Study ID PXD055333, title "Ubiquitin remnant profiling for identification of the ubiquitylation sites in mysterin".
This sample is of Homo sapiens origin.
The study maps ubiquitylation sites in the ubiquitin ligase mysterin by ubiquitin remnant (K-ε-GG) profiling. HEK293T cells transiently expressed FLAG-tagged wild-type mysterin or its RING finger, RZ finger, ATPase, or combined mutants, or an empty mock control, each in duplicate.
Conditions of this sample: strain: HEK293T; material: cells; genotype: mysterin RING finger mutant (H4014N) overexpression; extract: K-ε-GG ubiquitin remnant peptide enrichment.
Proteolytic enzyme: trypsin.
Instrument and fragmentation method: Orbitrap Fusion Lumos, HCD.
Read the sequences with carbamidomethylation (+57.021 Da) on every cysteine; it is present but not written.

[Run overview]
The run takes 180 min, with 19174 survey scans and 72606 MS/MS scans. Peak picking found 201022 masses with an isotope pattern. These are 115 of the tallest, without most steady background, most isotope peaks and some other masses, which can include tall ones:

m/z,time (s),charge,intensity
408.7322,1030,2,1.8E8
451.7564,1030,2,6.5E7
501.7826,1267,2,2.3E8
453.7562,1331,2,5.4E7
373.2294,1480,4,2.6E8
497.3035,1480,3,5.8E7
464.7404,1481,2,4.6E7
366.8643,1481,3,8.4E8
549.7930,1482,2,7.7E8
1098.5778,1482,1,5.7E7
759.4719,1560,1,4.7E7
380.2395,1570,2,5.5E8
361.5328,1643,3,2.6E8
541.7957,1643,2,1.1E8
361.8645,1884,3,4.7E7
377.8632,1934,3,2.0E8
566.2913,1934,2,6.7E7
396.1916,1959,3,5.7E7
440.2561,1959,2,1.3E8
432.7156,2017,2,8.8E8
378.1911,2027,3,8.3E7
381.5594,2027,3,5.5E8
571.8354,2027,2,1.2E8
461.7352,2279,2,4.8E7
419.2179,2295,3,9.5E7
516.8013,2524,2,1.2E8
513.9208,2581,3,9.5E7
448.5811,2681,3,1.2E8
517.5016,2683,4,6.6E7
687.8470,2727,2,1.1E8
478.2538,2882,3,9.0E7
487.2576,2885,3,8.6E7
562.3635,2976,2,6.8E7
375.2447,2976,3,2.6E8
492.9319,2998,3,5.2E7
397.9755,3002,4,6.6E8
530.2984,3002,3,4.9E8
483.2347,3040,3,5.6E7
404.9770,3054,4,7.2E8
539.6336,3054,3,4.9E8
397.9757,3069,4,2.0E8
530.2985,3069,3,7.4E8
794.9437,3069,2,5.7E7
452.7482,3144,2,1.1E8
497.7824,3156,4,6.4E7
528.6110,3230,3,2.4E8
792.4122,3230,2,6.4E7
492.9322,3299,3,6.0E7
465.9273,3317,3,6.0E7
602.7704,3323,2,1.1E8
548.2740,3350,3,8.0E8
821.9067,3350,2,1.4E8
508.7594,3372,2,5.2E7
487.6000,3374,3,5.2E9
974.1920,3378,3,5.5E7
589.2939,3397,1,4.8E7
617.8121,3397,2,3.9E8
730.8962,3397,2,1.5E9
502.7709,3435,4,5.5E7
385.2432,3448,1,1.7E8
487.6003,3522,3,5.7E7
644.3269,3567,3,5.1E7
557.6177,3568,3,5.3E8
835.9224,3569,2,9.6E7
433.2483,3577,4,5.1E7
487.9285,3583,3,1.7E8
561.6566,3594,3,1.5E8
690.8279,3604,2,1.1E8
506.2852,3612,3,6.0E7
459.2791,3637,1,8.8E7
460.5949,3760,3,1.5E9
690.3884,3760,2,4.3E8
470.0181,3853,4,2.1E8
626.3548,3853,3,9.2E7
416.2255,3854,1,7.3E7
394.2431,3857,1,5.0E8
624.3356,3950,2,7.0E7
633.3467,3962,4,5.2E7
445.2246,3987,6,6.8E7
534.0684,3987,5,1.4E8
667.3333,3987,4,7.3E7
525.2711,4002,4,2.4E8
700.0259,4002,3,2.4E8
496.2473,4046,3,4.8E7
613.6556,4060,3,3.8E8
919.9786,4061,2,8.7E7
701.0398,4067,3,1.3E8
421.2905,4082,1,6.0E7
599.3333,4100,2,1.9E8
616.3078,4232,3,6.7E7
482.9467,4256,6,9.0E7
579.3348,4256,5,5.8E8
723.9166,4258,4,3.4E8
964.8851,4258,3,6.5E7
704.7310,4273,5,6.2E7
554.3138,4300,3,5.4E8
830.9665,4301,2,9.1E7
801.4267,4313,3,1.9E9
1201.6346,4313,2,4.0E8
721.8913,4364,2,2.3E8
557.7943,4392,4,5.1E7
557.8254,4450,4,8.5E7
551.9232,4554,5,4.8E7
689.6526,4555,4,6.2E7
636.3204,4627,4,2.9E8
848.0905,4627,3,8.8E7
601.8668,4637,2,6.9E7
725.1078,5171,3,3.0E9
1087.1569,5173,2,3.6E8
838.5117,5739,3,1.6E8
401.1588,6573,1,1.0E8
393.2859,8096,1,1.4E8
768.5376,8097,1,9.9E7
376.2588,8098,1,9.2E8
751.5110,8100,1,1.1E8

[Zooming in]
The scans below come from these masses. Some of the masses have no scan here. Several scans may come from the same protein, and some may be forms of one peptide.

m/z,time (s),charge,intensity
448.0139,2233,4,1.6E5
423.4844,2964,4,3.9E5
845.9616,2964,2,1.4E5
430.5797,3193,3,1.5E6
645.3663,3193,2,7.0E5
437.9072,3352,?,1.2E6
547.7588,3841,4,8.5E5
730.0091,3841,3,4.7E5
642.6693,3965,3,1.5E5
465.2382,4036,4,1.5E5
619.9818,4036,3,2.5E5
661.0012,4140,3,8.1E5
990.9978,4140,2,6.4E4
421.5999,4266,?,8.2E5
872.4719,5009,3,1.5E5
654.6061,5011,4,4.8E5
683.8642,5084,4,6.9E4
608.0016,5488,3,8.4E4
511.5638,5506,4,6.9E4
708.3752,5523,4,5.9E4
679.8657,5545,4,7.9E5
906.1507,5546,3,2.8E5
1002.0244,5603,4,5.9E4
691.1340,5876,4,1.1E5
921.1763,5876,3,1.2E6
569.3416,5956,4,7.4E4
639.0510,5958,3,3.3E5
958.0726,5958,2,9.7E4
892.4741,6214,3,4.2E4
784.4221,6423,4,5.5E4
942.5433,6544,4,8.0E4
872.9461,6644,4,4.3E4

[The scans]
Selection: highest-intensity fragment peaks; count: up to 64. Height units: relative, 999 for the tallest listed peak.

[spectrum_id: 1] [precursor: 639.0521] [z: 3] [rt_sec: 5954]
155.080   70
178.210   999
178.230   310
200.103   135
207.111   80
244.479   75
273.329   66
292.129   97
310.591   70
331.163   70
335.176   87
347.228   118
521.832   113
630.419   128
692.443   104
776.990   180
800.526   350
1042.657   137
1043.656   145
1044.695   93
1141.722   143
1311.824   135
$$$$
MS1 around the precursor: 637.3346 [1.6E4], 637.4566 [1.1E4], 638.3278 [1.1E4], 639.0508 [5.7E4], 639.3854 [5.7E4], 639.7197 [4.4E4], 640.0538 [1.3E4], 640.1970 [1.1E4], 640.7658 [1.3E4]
Sequence: GAAYGLAGLVK[+114.0429]GLGILSLK [highly likely, 90%]
Protein: Stalled ribosome sensor GCN1 (GCN1, Q92616)
Fragment annotation: b3 200.103 | AYG internal 292.129 | y3 347.228 | y9++ 521.832 | y6 630.419 | y15++ 776.990 | y8 800.526 | y9 1042.657 | y9 M+1 1043.656 | y10 1141.722 | y12 1311.824

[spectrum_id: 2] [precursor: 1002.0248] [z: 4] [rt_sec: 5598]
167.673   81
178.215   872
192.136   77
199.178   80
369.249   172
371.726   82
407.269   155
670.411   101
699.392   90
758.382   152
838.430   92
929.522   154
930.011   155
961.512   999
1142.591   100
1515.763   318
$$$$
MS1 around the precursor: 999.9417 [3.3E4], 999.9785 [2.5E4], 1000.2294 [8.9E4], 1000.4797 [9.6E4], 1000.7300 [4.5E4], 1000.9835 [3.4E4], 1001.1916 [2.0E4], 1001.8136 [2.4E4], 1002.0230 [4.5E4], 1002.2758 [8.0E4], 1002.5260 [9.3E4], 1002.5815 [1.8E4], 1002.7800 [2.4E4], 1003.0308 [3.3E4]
Sequence: LIAALSTPSQQVQESVASCLPPLVPAIK[+114.0429]EDAGGM[+15.9949]IQR [about even, 60%]
Protein: Stalled ribosome sensor GCN1 (GCN1, Q92616), if the peptide is right
Fragment annotation: a2 199.178 | b4 369.249 | b7 670.411 | y13++ 758.382 | y17++ 961.512 | y13 1515.763

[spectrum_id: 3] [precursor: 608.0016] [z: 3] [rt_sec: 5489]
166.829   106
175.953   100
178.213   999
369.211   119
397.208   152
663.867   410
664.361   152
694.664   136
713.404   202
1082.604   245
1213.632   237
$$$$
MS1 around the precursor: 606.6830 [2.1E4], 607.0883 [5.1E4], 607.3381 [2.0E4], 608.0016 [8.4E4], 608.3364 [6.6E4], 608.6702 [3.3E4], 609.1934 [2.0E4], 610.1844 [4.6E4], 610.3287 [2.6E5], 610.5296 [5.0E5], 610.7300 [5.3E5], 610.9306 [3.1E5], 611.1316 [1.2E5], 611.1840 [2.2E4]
Sequence: [-17.0265]-QSVVVLMGSLAK[+114.0429]HLDK [more likely than not, 80%] or [-17.0265]-QSVVVLMGSLAKHLDK[+114.0429] [less likely, 10%]
The fragments leave the site open.
Protein: Stalled ribosome sensor GCN1 (GCN1, Q92616)
Fragment annotation for the leading candidate: b4 397.208 | y11++ 663.867 | y12++ 713.404 | y9 1082.604 | y10 1213.632

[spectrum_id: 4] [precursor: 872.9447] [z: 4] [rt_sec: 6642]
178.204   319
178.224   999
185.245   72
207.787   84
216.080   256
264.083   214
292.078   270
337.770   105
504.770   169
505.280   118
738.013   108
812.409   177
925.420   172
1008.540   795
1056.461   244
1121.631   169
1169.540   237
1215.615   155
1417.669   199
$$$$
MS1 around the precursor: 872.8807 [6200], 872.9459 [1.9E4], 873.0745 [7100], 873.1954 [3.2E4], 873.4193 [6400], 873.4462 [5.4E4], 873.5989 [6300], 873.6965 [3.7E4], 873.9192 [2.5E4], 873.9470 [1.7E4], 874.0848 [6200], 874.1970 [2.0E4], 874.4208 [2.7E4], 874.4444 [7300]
Sequence: CMLDAALATLNTHGK[+114.0429]ENVNSLLPVFEEFLK [about even, 60%]
Protein: Stalled ribosome sensor GCN1 (GCN1, Q92616), if the peptide is right
Fragment annotation: a2 264.083 | b2 292.078 | y8++ 504.770 | y6 812.409 | y8 1008.540 | y9 1121.631

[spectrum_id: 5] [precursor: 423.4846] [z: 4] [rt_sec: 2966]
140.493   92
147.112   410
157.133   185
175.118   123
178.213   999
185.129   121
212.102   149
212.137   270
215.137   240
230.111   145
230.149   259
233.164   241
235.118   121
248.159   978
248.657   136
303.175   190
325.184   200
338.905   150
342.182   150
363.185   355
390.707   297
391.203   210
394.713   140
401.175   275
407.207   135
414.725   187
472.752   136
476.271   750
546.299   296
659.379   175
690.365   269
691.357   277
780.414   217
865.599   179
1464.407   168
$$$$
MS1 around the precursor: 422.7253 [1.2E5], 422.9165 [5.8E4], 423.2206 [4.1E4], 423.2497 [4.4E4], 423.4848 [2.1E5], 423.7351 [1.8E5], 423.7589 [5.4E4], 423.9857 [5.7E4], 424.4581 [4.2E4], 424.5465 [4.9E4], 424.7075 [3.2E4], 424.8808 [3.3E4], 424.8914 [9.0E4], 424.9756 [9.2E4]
Sequence: KTQK[+114.0429]CLQTLLDTK [more likely than not, 65%] or K[+114.0429]TQKCLQTLLDTK [less likely, 30%]
The fragments leave the site open.
Protein: Stalled ribosome sensor GCN1 (GCN1, Q92616)
Fragment annotation for the leading candidate: y1 147.112 | b2-H2O 212.137 | b2 230.149 | y2 248.159 | y3 363.185 | y4 476.271 | y9++ 546.299

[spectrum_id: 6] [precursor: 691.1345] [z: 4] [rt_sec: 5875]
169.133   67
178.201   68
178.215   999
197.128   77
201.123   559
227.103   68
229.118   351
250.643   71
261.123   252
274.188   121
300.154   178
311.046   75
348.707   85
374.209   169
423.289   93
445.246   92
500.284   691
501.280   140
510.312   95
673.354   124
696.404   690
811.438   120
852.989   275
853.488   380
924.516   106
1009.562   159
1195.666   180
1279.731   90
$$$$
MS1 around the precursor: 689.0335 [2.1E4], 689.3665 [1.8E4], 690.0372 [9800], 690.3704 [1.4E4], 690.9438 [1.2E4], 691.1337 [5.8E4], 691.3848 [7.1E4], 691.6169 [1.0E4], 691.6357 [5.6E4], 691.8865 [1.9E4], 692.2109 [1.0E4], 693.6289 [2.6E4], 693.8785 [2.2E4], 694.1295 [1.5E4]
Sequence: DLAPYLPSVTPGLK[+114.0429]ASLLDPVPEVR [highly likely, 90%]
Protein: Stalled ribosome sensor GCN1 (GCN1, Q92616)
Fragment annotation: PV-CO internal 169.133 | PV internal 197.128 | a2 201.123 | PE internal 227.103 | b2 229.118 | y4++ 250.643 | PY internal 261.123 | y2 274.188 | b3 300.154 | y6++ 348.707 | PYL internal 374.209 | LAPY internal 445.246 | y4 500.284 | b6 673.354 | y6 696.404 | y7 811.438 | y15++ 852.989 | y15++ M+1 853.488 | y8 924.516 | y11 1195.666

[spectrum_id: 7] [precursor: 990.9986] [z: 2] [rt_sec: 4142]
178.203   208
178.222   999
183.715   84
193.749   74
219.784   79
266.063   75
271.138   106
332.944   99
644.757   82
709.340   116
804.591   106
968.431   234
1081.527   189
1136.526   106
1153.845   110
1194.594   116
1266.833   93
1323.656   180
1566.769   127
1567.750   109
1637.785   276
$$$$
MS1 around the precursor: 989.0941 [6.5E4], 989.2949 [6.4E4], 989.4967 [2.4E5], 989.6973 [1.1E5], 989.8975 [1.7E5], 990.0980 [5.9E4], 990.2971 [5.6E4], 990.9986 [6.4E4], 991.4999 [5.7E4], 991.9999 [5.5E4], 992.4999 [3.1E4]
Sequence: TK[+114.0429]AGSVELLGAMAYCAPK [highly likely, 90%]
Protein: Stalled ribosome sensor GCN1 (GCN1, Q92616)
Fragment annotation: y6 709.340 | y9 968.431 | y10 1081.527 | y11 1194.594 | y12 1323.656 | y15 1566.769 | y16 1637.785

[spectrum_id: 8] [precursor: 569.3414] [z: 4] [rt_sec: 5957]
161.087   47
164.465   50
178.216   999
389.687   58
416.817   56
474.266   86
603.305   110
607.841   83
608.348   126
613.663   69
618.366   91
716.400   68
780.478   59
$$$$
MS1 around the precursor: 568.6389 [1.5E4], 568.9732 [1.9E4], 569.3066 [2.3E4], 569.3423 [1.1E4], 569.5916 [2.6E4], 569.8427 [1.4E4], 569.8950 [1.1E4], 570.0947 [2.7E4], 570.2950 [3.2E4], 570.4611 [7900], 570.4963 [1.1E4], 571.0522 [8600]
Sequence: K[+114.0429]LGEKILPEIIPILEEGLR [about even, 40%] or KLGEK[+114.0429]ILPEIIPILEEGLR [less likely, 20%]
The fragments leave the site open.
Protein: Stalled ribosome sensor GCN1 (GCN1, Q92616), if the peptide is right
Fragment annotation for the leading candidate: y4 474.266 | y5 603.305 | b10++ 618.366 | y6 716.400

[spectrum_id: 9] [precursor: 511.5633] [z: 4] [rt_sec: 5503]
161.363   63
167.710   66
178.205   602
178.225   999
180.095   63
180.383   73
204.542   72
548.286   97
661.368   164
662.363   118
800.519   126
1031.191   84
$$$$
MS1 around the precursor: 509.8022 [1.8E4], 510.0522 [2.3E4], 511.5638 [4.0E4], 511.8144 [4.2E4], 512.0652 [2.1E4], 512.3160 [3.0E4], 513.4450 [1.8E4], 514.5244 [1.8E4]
Sequence: KGAAYGLAGLVK[+114.0429]GLGILSLK [about even, 60%]
Protein: Stalled ribosome sensor GCN1 (GCN1, Q92616), if the peptide is right
Fragment annotation: b6 548.286 | b7 661.368 | y8 800.519

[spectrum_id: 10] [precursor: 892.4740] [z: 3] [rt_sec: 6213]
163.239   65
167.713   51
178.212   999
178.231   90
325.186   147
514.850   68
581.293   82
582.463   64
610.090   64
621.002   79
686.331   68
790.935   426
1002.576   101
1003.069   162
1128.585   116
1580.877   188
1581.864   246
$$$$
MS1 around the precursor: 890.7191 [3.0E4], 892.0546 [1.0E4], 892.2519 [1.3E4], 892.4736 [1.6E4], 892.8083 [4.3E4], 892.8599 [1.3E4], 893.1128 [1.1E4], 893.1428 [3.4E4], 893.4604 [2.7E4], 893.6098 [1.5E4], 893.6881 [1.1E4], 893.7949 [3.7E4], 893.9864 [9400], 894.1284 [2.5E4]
Sequence: [-17.0265]-QLSSCLPNIVPK[+114.0429]LTEVLTDSHVK [about even, 60%]
Protein: Stalled ribosome sensor GCN1 (GCN1, Q92616), if the peptide is right
Fragment annotation: LPN internal 325.186 | y13++ 790.935 | y17++ 1002.576 | y17++ M+1 1003.069 | y10 1128.585 | y13 1580.877

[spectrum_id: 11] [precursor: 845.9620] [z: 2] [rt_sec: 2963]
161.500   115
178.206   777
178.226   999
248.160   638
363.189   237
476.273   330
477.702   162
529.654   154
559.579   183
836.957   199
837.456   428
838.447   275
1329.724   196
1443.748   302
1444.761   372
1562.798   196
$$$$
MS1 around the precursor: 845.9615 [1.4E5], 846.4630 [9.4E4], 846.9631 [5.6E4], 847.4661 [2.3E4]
Sequence: KTQK[+114.0429]CLQTLLDTK [about even, 50%] or K[+114.0429]TQKCLQTLLDTK [about even, 40%]
The fragments leave the site open.
Protein: Stalled ribosome sensor GCN1 (GCN1, Q92616)
Fragment annotation for the leading candidate: y2 248.160 | y3 363.189 | y4 476.273 | precursor-H2O++ 836.957 | precursor-NH3++ 837.456 | b11 1443.748 | y11-NH3 1444.761 | y12 1562.798

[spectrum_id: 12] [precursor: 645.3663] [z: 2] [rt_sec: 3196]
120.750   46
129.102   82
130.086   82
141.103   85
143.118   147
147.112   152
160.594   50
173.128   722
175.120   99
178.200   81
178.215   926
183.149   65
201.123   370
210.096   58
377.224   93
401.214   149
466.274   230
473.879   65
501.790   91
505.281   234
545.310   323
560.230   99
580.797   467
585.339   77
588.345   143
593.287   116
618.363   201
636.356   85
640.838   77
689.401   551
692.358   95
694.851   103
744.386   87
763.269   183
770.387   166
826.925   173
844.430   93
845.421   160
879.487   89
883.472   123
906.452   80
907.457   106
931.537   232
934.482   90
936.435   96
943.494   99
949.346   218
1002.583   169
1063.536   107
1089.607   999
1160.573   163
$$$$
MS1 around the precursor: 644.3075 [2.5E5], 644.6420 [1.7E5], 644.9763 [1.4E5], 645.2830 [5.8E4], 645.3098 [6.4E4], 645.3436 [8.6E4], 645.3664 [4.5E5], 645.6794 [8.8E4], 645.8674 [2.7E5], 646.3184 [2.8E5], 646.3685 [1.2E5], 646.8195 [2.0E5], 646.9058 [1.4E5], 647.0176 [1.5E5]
Sequence: TVSAK[+114.0429]ALGAMVK [almost certain, 99%]
Protein: Stalled ribosome sensor GCN1 (GCN1, Q92616)
Fragment annotation: y1-H2O 129.102 | y1-NH3 130.086 | y1 147.112 | a2 173.128 | b2 201.123 | y3 377.224 | SAK[+114.0429] internal 401.214 | y8++ 466.274 | y9++ 501.790 | y5 505.281 | y10++ 545.310 | y6 618.363 | precursor-H2O++ 636.356 | y7 689.401 | y8 931.537 | y9 1002.583 | y10 1089.607

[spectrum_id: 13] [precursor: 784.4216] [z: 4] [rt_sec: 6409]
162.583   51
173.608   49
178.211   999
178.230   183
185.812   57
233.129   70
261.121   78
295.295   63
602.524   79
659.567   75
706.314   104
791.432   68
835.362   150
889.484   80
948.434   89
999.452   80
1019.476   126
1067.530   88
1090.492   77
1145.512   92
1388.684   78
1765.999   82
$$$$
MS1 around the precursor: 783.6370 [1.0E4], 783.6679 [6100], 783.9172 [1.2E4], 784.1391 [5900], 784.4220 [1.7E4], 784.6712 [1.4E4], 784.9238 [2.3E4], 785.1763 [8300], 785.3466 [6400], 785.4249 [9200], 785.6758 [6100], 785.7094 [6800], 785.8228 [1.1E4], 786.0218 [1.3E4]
Sequence: AVMSNLSAHGVK[+114.0429]LVLPSLLAALEEESWR [about even, 60%]
Protein: Stalled ribosome sensor GCN1 (GCN1, Q92616), if the peptide is right
Fragment annotation: y5 706.314 | y6 835.362 | y7 948.434 | y8 1019.476 | b11 1067.530

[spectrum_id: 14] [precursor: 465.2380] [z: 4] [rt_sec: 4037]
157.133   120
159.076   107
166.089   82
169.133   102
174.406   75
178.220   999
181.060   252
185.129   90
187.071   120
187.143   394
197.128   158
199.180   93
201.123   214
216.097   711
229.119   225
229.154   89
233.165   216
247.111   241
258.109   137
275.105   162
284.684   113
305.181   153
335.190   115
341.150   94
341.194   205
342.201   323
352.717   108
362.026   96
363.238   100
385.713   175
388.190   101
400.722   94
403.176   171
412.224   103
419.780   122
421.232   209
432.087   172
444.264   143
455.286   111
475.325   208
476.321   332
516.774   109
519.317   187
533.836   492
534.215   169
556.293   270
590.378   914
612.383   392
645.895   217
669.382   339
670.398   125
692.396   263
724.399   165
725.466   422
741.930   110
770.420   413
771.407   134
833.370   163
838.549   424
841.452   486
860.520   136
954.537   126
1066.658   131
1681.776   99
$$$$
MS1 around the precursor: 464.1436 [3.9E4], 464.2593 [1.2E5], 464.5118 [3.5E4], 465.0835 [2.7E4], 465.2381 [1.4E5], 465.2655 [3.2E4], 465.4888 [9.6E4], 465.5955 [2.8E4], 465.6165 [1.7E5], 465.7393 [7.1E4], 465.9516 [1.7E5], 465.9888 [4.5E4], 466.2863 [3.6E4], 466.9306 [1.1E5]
Sequence: K[+114.0429]CMLDAALATLNTHGK [almost certain, 99%]
Protein: Stalled ribosome sensor GCN1 (GCN1, Q92616)
Fragment annotation: y6++ 335.190 | y3 341.194 | y7++ 385.713 | b2 403.176 | y8-H2O++ 412.224 | y8++ 421.232 | b3 534.215 | y5 556.293 | y7 770.420 | b6 833.370 | y8 841.452 | y9 954.537
Probable co-eluting peptide: SQLDIIIHSLKK, charge 3, m/z 465.62; its peaks: b2 216.097 | y4 475.325 | y5 612.383 | y6 725.466 | y7 838.549

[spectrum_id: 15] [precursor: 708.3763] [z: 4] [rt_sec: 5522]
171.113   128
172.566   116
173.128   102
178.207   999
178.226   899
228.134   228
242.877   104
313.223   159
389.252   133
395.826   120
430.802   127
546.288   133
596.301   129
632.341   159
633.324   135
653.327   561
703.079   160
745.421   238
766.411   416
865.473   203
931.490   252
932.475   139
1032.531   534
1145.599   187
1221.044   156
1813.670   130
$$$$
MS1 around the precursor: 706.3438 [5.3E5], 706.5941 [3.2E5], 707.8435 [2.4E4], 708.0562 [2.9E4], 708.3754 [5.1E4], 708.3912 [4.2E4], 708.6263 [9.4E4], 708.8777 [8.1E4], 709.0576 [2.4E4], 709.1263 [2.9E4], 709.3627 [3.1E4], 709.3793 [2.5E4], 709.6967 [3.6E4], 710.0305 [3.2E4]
Sequence: GLGILSLK[+114.0429]QQEMMAALTDAIQDK[+114.0429]K [less likely, 35%]
Protein: Stalled ribosome sensor GCN1 (GCN1, Q92616), if the peptide is right
Fragment annotation: b2 171.113 | b3 228.134 | y2 389.252 | y4 632.341 | y5 745.421 | y7 931.490 | y8 1032.531

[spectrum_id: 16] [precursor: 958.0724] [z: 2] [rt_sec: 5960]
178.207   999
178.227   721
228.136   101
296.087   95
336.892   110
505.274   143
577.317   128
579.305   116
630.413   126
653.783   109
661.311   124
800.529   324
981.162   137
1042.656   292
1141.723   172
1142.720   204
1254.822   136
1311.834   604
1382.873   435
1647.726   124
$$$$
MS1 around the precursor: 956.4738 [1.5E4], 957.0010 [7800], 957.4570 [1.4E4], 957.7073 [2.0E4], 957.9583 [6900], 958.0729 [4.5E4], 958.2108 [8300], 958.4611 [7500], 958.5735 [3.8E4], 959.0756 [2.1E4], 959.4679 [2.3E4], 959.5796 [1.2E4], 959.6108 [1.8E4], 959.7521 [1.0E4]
Same neutral mass as scan 1, at another charge and at about the same time. The peaks in common include scan 1's y6, y8, y9, y10 and y12.
Sequence: GAAYGLAGLVK[+114.0429]GLGILSLK [highly likely, 90%]
Protein: Stalled ribosome sensor GCN1 (GCN1, Q92616)
Fragment annotation: GLG internal 228.136 | y6 630.413 | y8 800.529 | y9 1042.656 | y10 1141.723 | y10 M+1 1142.720 | y11 1254.822 | y12 1311.834 | y13 1382.873

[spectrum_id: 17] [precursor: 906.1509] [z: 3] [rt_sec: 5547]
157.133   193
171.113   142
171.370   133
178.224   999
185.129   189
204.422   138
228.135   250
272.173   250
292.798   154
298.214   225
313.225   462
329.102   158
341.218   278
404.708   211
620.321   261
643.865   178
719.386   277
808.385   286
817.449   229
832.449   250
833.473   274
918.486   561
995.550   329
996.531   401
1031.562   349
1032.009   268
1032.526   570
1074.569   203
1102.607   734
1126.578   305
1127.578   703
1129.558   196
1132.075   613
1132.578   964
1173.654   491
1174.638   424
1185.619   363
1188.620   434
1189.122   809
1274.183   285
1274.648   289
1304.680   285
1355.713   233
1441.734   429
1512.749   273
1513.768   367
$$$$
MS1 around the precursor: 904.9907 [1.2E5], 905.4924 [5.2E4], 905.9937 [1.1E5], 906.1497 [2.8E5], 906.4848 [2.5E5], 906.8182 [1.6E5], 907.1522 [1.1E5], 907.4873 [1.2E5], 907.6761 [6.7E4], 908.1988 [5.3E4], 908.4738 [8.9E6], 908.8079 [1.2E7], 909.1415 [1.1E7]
Sequence: GLGILSLK[+114.0429]QQEMMAALTDAIQDKK [highly likely, 90%]
Protein: Stalled ribosome sensor GCN1 (GCN1, Q92616)
Fragment annotation: b2 171.113 | b3 228.135 | a4 313.225 | b4 341.218 | y7 817.449 | y8 918.486 | y9 1031.562 | y17++ 1032.009 | y10 1102.607 | y19++ 1132.075 | y19++ M+1 1132.578 | y11 1173.654 | y20++ 1188.620 | y20++ M+1 1189.122 | y12 1304.680

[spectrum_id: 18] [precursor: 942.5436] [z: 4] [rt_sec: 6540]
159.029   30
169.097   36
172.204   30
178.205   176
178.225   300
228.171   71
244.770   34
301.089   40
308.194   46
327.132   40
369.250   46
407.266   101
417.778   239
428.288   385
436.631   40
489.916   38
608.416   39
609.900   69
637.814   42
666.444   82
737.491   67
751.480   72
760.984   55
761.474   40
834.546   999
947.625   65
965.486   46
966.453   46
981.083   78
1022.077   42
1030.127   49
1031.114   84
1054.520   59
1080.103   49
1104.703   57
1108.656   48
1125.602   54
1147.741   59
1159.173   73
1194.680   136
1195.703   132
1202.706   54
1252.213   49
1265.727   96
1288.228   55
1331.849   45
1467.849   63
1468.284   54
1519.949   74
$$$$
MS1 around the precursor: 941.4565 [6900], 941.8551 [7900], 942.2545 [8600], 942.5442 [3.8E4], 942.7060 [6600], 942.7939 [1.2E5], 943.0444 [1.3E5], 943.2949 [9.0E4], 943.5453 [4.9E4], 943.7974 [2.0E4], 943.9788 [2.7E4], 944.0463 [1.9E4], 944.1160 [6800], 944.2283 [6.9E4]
Sequence: VKPIVAK[+114.0429]LIAALSTPSQQVQESVASCLPPLVPAIK [highly likely, 90%]
Protein: Stalled ribosome sensor GCN1 (GCN1, Q92616)
Fragment annotation: PA internal 169.097 | b2 228.171 | b3-NH3 308.194 | y7++ 369.250 | PPLV internal 407.266 | y8++ 417.778 | y4 428.288 | b6 608.416 | b11++ 609.900 | b12++ 666.444 | y7 737.491 | b14-H2O++ 751.480 | y8 834.546 | y9 947.625 | b19++ 1030.127 | b10 1147.741 | y11 1194.680 | y12 1265.727 | b14 1519.949

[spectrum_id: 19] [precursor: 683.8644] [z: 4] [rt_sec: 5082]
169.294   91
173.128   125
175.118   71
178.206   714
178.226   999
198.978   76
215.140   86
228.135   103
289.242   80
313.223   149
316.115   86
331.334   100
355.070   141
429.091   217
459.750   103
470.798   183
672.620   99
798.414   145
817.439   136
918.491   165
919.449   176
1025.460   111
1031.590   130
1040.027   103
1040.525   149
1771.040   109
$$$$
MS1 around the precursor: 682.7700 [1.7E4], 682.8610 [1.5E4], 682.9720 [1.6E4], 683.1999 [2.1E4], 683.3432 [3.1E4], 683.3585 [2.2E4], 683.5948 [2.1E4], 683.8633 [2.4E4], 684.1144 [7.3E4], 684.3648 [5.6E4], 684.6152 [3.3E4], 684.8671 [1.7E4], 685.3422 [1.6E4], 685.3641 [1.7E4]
Sequence: GLGILSLK[+114.0429]QQEMM[+15.9949]AALTDAIQDKK [less likely, 30%] or GLGILSLK[+114.0429]QQEM[+15.9949]MAALTDAIQDKK [less likely, 30%]
The fragments leave the site open.
Protein: Stalled ribosome sensor GCN1 (GCN1, Q92616), if the peptide is right
Fragment annotation for the leading candidate: b3 228.135 | y8++ 459.750 | y7 817.439 | y8 918.491 | y9 1031.590 | y17++ 1040.027 | y17++ M+1 1040.525

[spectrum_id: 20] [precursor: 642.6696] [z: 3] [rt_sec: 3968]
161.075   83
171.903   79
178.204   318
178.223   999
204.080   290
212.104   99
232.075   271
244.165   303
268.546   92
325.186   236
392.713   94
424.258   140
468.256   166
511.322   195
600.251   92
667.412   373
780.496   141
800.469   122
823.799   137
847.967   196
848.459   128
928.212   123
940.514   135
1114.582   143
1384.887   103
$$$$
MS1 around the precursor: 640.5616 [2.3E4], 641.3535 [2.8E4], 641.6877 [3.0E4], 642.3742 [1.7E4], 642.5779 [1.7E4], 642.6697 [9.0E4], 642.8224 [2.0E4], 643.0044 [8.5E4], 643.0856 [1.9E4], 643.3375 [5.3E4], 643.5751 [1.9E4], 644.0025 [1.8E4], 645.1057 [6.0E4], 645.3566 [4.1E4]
Sequence: CAPK[+114.0429]QLSSCLPNIVPK [highly likely, 90%]
Protein: Stalled ribosome sensor GCN1 (GCN1, Q92616)
Fragment annotation: a2 204.080 | b2 232.075 | y2 244.165 | LPN internal 325.186 | PNIV internal 424.258 | PK[+114.0429]Q internal 468.256 | y6 667.412 | y7 780.496 | y14++ 847.967 | y10 1114.582

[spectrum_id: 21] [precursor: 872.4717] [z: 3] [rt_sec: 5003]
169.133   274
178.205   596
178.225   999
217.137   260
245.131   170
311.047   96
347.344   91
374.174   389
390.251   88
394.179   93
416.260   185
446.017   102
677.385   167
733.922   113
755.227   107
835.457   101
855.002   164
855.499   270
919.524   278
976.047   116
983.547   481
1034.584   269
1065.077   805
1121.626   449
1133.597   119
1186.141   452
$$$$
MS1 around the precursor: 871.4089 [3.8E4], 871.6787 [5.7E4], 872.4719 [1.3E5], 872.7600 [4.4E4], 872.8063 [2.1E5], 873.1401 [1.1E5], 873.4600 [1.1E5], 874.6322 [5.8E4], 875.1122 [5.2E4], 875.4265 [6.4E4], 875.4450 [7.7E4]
Sequence: LMEIYQEK[+114.0429]LYRPPPVLDALGR [almost certain, 99%]
Protein: Stalled ribosome sensor GCN1 (GCN1, Q92616)
Fragment annotation: a2 217.137 | b2 245.131 | b3 374.174 | y4 416.260 | y12++ 677.385 | y13++ 733.922 | y14++ 855.002 | y14++ M+1 855.499 | y15++ 919.524 | y16++ 983.547 | y10 1034.584 | y17++ 1065.077 | y18++ 1121.626 | y19++ 1186.141

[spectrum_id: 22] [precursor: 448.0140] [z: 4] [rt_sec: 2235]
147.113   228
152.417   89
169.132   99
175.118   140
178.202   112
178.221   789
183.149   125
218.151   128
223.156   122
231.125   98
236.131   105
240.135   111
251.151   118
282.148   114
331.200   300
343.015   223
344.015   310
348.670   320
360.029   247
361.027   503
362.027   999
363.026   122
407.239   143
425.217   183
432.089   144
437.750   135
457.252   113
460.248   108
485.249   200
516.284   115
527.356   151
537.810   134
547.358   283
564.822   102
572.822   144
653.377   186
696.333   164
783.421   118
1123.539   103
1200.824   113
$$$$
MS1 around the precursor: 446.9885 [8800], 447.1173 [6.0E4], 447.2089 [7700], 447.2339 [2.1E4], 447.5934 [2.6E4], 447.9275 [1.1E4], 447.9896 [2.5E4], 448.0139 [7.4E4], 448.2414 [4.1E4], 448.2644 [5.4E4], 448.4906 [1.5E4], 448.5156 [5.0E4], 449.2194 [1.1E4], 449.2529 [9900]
Sequence: HLDKSDPKVK[+114.0429]PIVAK [more likely than not, 70%] or HLDKSDPK[+114.0429]VKPIVAK [less likely, 20%]
The fragments leave the site open.
Protein: Stalled ribosome sensor GCN1 (GCN1, Q92616)
Fragment annotation for the leading candidate: y1 147.113 | y2 218.151 | a2 223.156 | b2 251.151 | b5-H2O++ 282.148 | b6++ 348.670 | y5 527.356 | y9++ 547.358 | b6 696.333

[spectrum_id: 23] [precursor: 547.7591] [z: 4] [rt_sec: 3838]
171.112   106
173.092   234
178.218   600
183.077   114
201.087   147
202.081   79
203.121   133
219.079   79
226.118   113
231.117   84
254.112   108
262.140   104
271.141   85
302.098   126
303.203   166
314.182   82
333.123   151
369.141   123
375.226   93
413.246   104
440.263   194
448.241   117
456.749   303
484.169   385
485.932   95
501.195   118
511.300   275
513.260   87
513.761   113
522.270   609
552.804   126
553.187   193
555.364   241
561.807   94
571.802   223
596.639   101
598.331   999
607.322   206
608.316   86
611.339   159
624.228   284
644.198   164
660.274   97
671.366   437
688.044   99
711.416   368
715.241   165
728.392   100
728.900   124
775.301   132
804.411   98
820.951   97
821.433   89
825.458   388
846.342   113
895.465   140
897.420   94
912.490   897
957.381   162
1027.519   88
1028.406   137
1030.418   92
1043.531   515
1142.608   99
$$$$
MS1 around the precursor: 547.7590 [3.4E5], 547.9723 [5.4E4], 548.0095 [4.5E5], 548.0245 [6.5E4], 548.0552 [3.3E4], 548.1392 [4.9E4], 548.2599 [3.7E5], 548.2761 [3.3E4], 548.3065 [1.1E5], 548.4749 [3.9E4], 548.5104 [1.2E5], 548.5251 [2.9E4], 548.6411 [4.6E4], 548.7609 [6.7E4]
Sequence: EAADDCAK[+114.0429]AVMSNLSAHGVK [almost certain, 99%]
Protein: Stalled ribosome sensor GCN1 (GCN1, Q92616)
Fragment annotation: AV internal 171.112 | a2 173.092 | b2-H2O 183.077 | b2 201.087 | SN internal 202.081 | VM-CO internal 203.121 | MS internal 219.079 | VM internal 231.117 | b3-H2O 254.112 | ADD internal 302.098 | y3 303.203 | AK[+114.0429] internal 314.182 | MSN internal 333.123 | b4-H2O 369.141 | y4 440.263 | y9++ 456.749 | b5-H2O 484.169 | y13+++ 485.932 | y5 511.300 | y10-H2O++ 513.260 | y10-NH3++ 513.761 | y10++ 522.270 | y11++ 571.802 | y6 598.331 | y12++ 607.322 | b6-H2O 644.198 | y7 711.416 | b7-H2O 715.241 | y13++ 728.392 | y13++ M+1 728.900 | y8 825.458 | y9-NH3 895.465 | y9 912.490 | b8-H2O 957.381 | b9-H2O 1028.406 | y10 1043.531 | y11 1142.608

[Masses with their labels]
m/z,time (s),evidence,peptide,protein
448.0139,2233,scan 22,HLDKSDPKVK[+114.0429]PIVAK (site uncertain),GCN1
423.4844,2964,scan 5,KTQK[+114.0429]CLQTLLDTK (site uncertain),GCN1
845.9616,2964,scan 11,KTQK[+114.0429]CLQTLLDTK (site uncertain),GCN1
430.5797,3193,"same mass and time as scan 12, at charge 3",TVSAK[+114.0429]ALGAMVK,GCN1
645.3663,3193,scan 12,TVSAK[+114.0429]ALGAMVK,GCN1
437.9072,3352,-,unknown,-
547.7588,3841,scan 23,EAADDCAK[+114.0429]AVMSNLSAHGVK,GCN1
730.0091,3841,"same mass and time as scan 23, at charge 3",EAADDCAK[+114.0429]AVMSNLSAHGVK,GCN1
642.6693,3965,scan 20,CAPK[+114.0429]QLSSCLPNIVPK,GCN1
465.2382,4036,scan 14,K[+114.0429]CMLDAALATLNTHGK,GCN1
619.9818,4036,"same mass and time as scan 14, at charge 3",K[+114.0429]CMLDAALATLNTHGK,GCN1
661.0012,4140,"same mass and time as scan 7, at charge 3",TK[+114.0429]AGSVELLGAMAYCAPK,GCN1
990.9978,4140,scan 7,TK[+114.0429]AGSVELLGAMAYCAPK,GCN1
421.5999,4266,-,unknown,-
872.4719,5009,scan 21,LMEIYQEK[+114.0429]LYRPPPVLDALGR,GCN1
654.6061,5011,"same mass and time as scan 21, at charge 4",LMEIYQEK[+114.0429]LYRPPPVLDALGR,GCN1
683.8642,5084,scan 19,GLGILSLK[+114.0429]QQEMM[+15.9949]AALTDAIQDKK (only a guess),"GCN1, if the peptide is right"
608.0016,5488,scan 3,[-17.0265]-QSVVVLMGSLAK[+114.0429]HLDK (site uncertain),GCN1
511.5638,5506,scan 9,KGAAYGLAGLVK[+114.0429]GLGILSLK (uncertain),"GCN1, if the peptide is right"
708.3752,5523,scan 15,GLGILSLK[+114.0429]QQEMMAALTDAIQDK[+114.0429]K (only a guess),"GCN1, if the peptide is right"
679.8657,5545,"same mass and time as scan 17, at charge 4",GLGILSLK[+114.0429]QQEMMAALTDAIQDKK,GCN1
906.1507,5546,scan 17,GLGILSLK[+114.0429]QQEMMAALTDAIQDKK,GCN1
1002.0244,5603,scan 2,LIAALSTPSQQVQESVASCLPPLVPAIK[+114.0429]EDAGGM[+15.9949]IQR (uncertain),"GCN1, if the peptide is right"
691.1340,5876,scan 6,DLAPYLPSVTPGLK[+114.0429]ASLLDPVPEVR,GCN1
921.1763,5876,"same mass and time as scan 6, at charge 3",DLAPYLPSVTPGLK[+114.0429]ASLLDPVPEVR,GCN1
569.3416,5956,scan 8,K[+114.0429]LGEKILPEIIPILEEGLR (only a guess),"GCN1, if the peptide is right"
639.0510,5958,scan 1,GAAYGLAGLVK[+114.0429]GLGILSLK,GCN1
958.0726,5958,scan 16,GAAYGLAGLVK[+114.0429]GLGILSLK,GCN1
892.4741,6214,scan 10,[-17.0265]-QLSSCLPNIVPK[+114.0429]LTEVLTDSHVK (uncertain),"GCN1, if the peptide is right"
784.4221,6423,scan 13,AVMSNLSAHGVK[+114.0429]LVLPSLLAALEEESWR (uncertain),"GCN1, if the peptide is right"
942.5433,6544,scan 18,VKPIVAK[+114.0429]LIAALSTPSQQVQESVASCLPPLVPAIK,GCN1
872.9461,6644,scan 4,CMLDAALATLNTHGK[+114.0429]ENVNSLLPVFEEFLK (uncertain),"GCN1, if the peptide is right"

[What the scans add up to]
- Scans 1, 3, 5, 6, 7, 11, 12, 14, 16, 17, 18, 20, 21, 22 and 23: 13 peptides of Stalled ribosome sensor GCN1 (GCN1, Q92616). These scans cover residues 1201-1221, 1274-1289, 1317-1371, 1396-1430, 1477-1496, 1513-1542, 1591-1603 and 1650-1686 of its 2671 residues. Scans 2, 4, 8, 9, 10, 13, 15 and 19 may belong here too.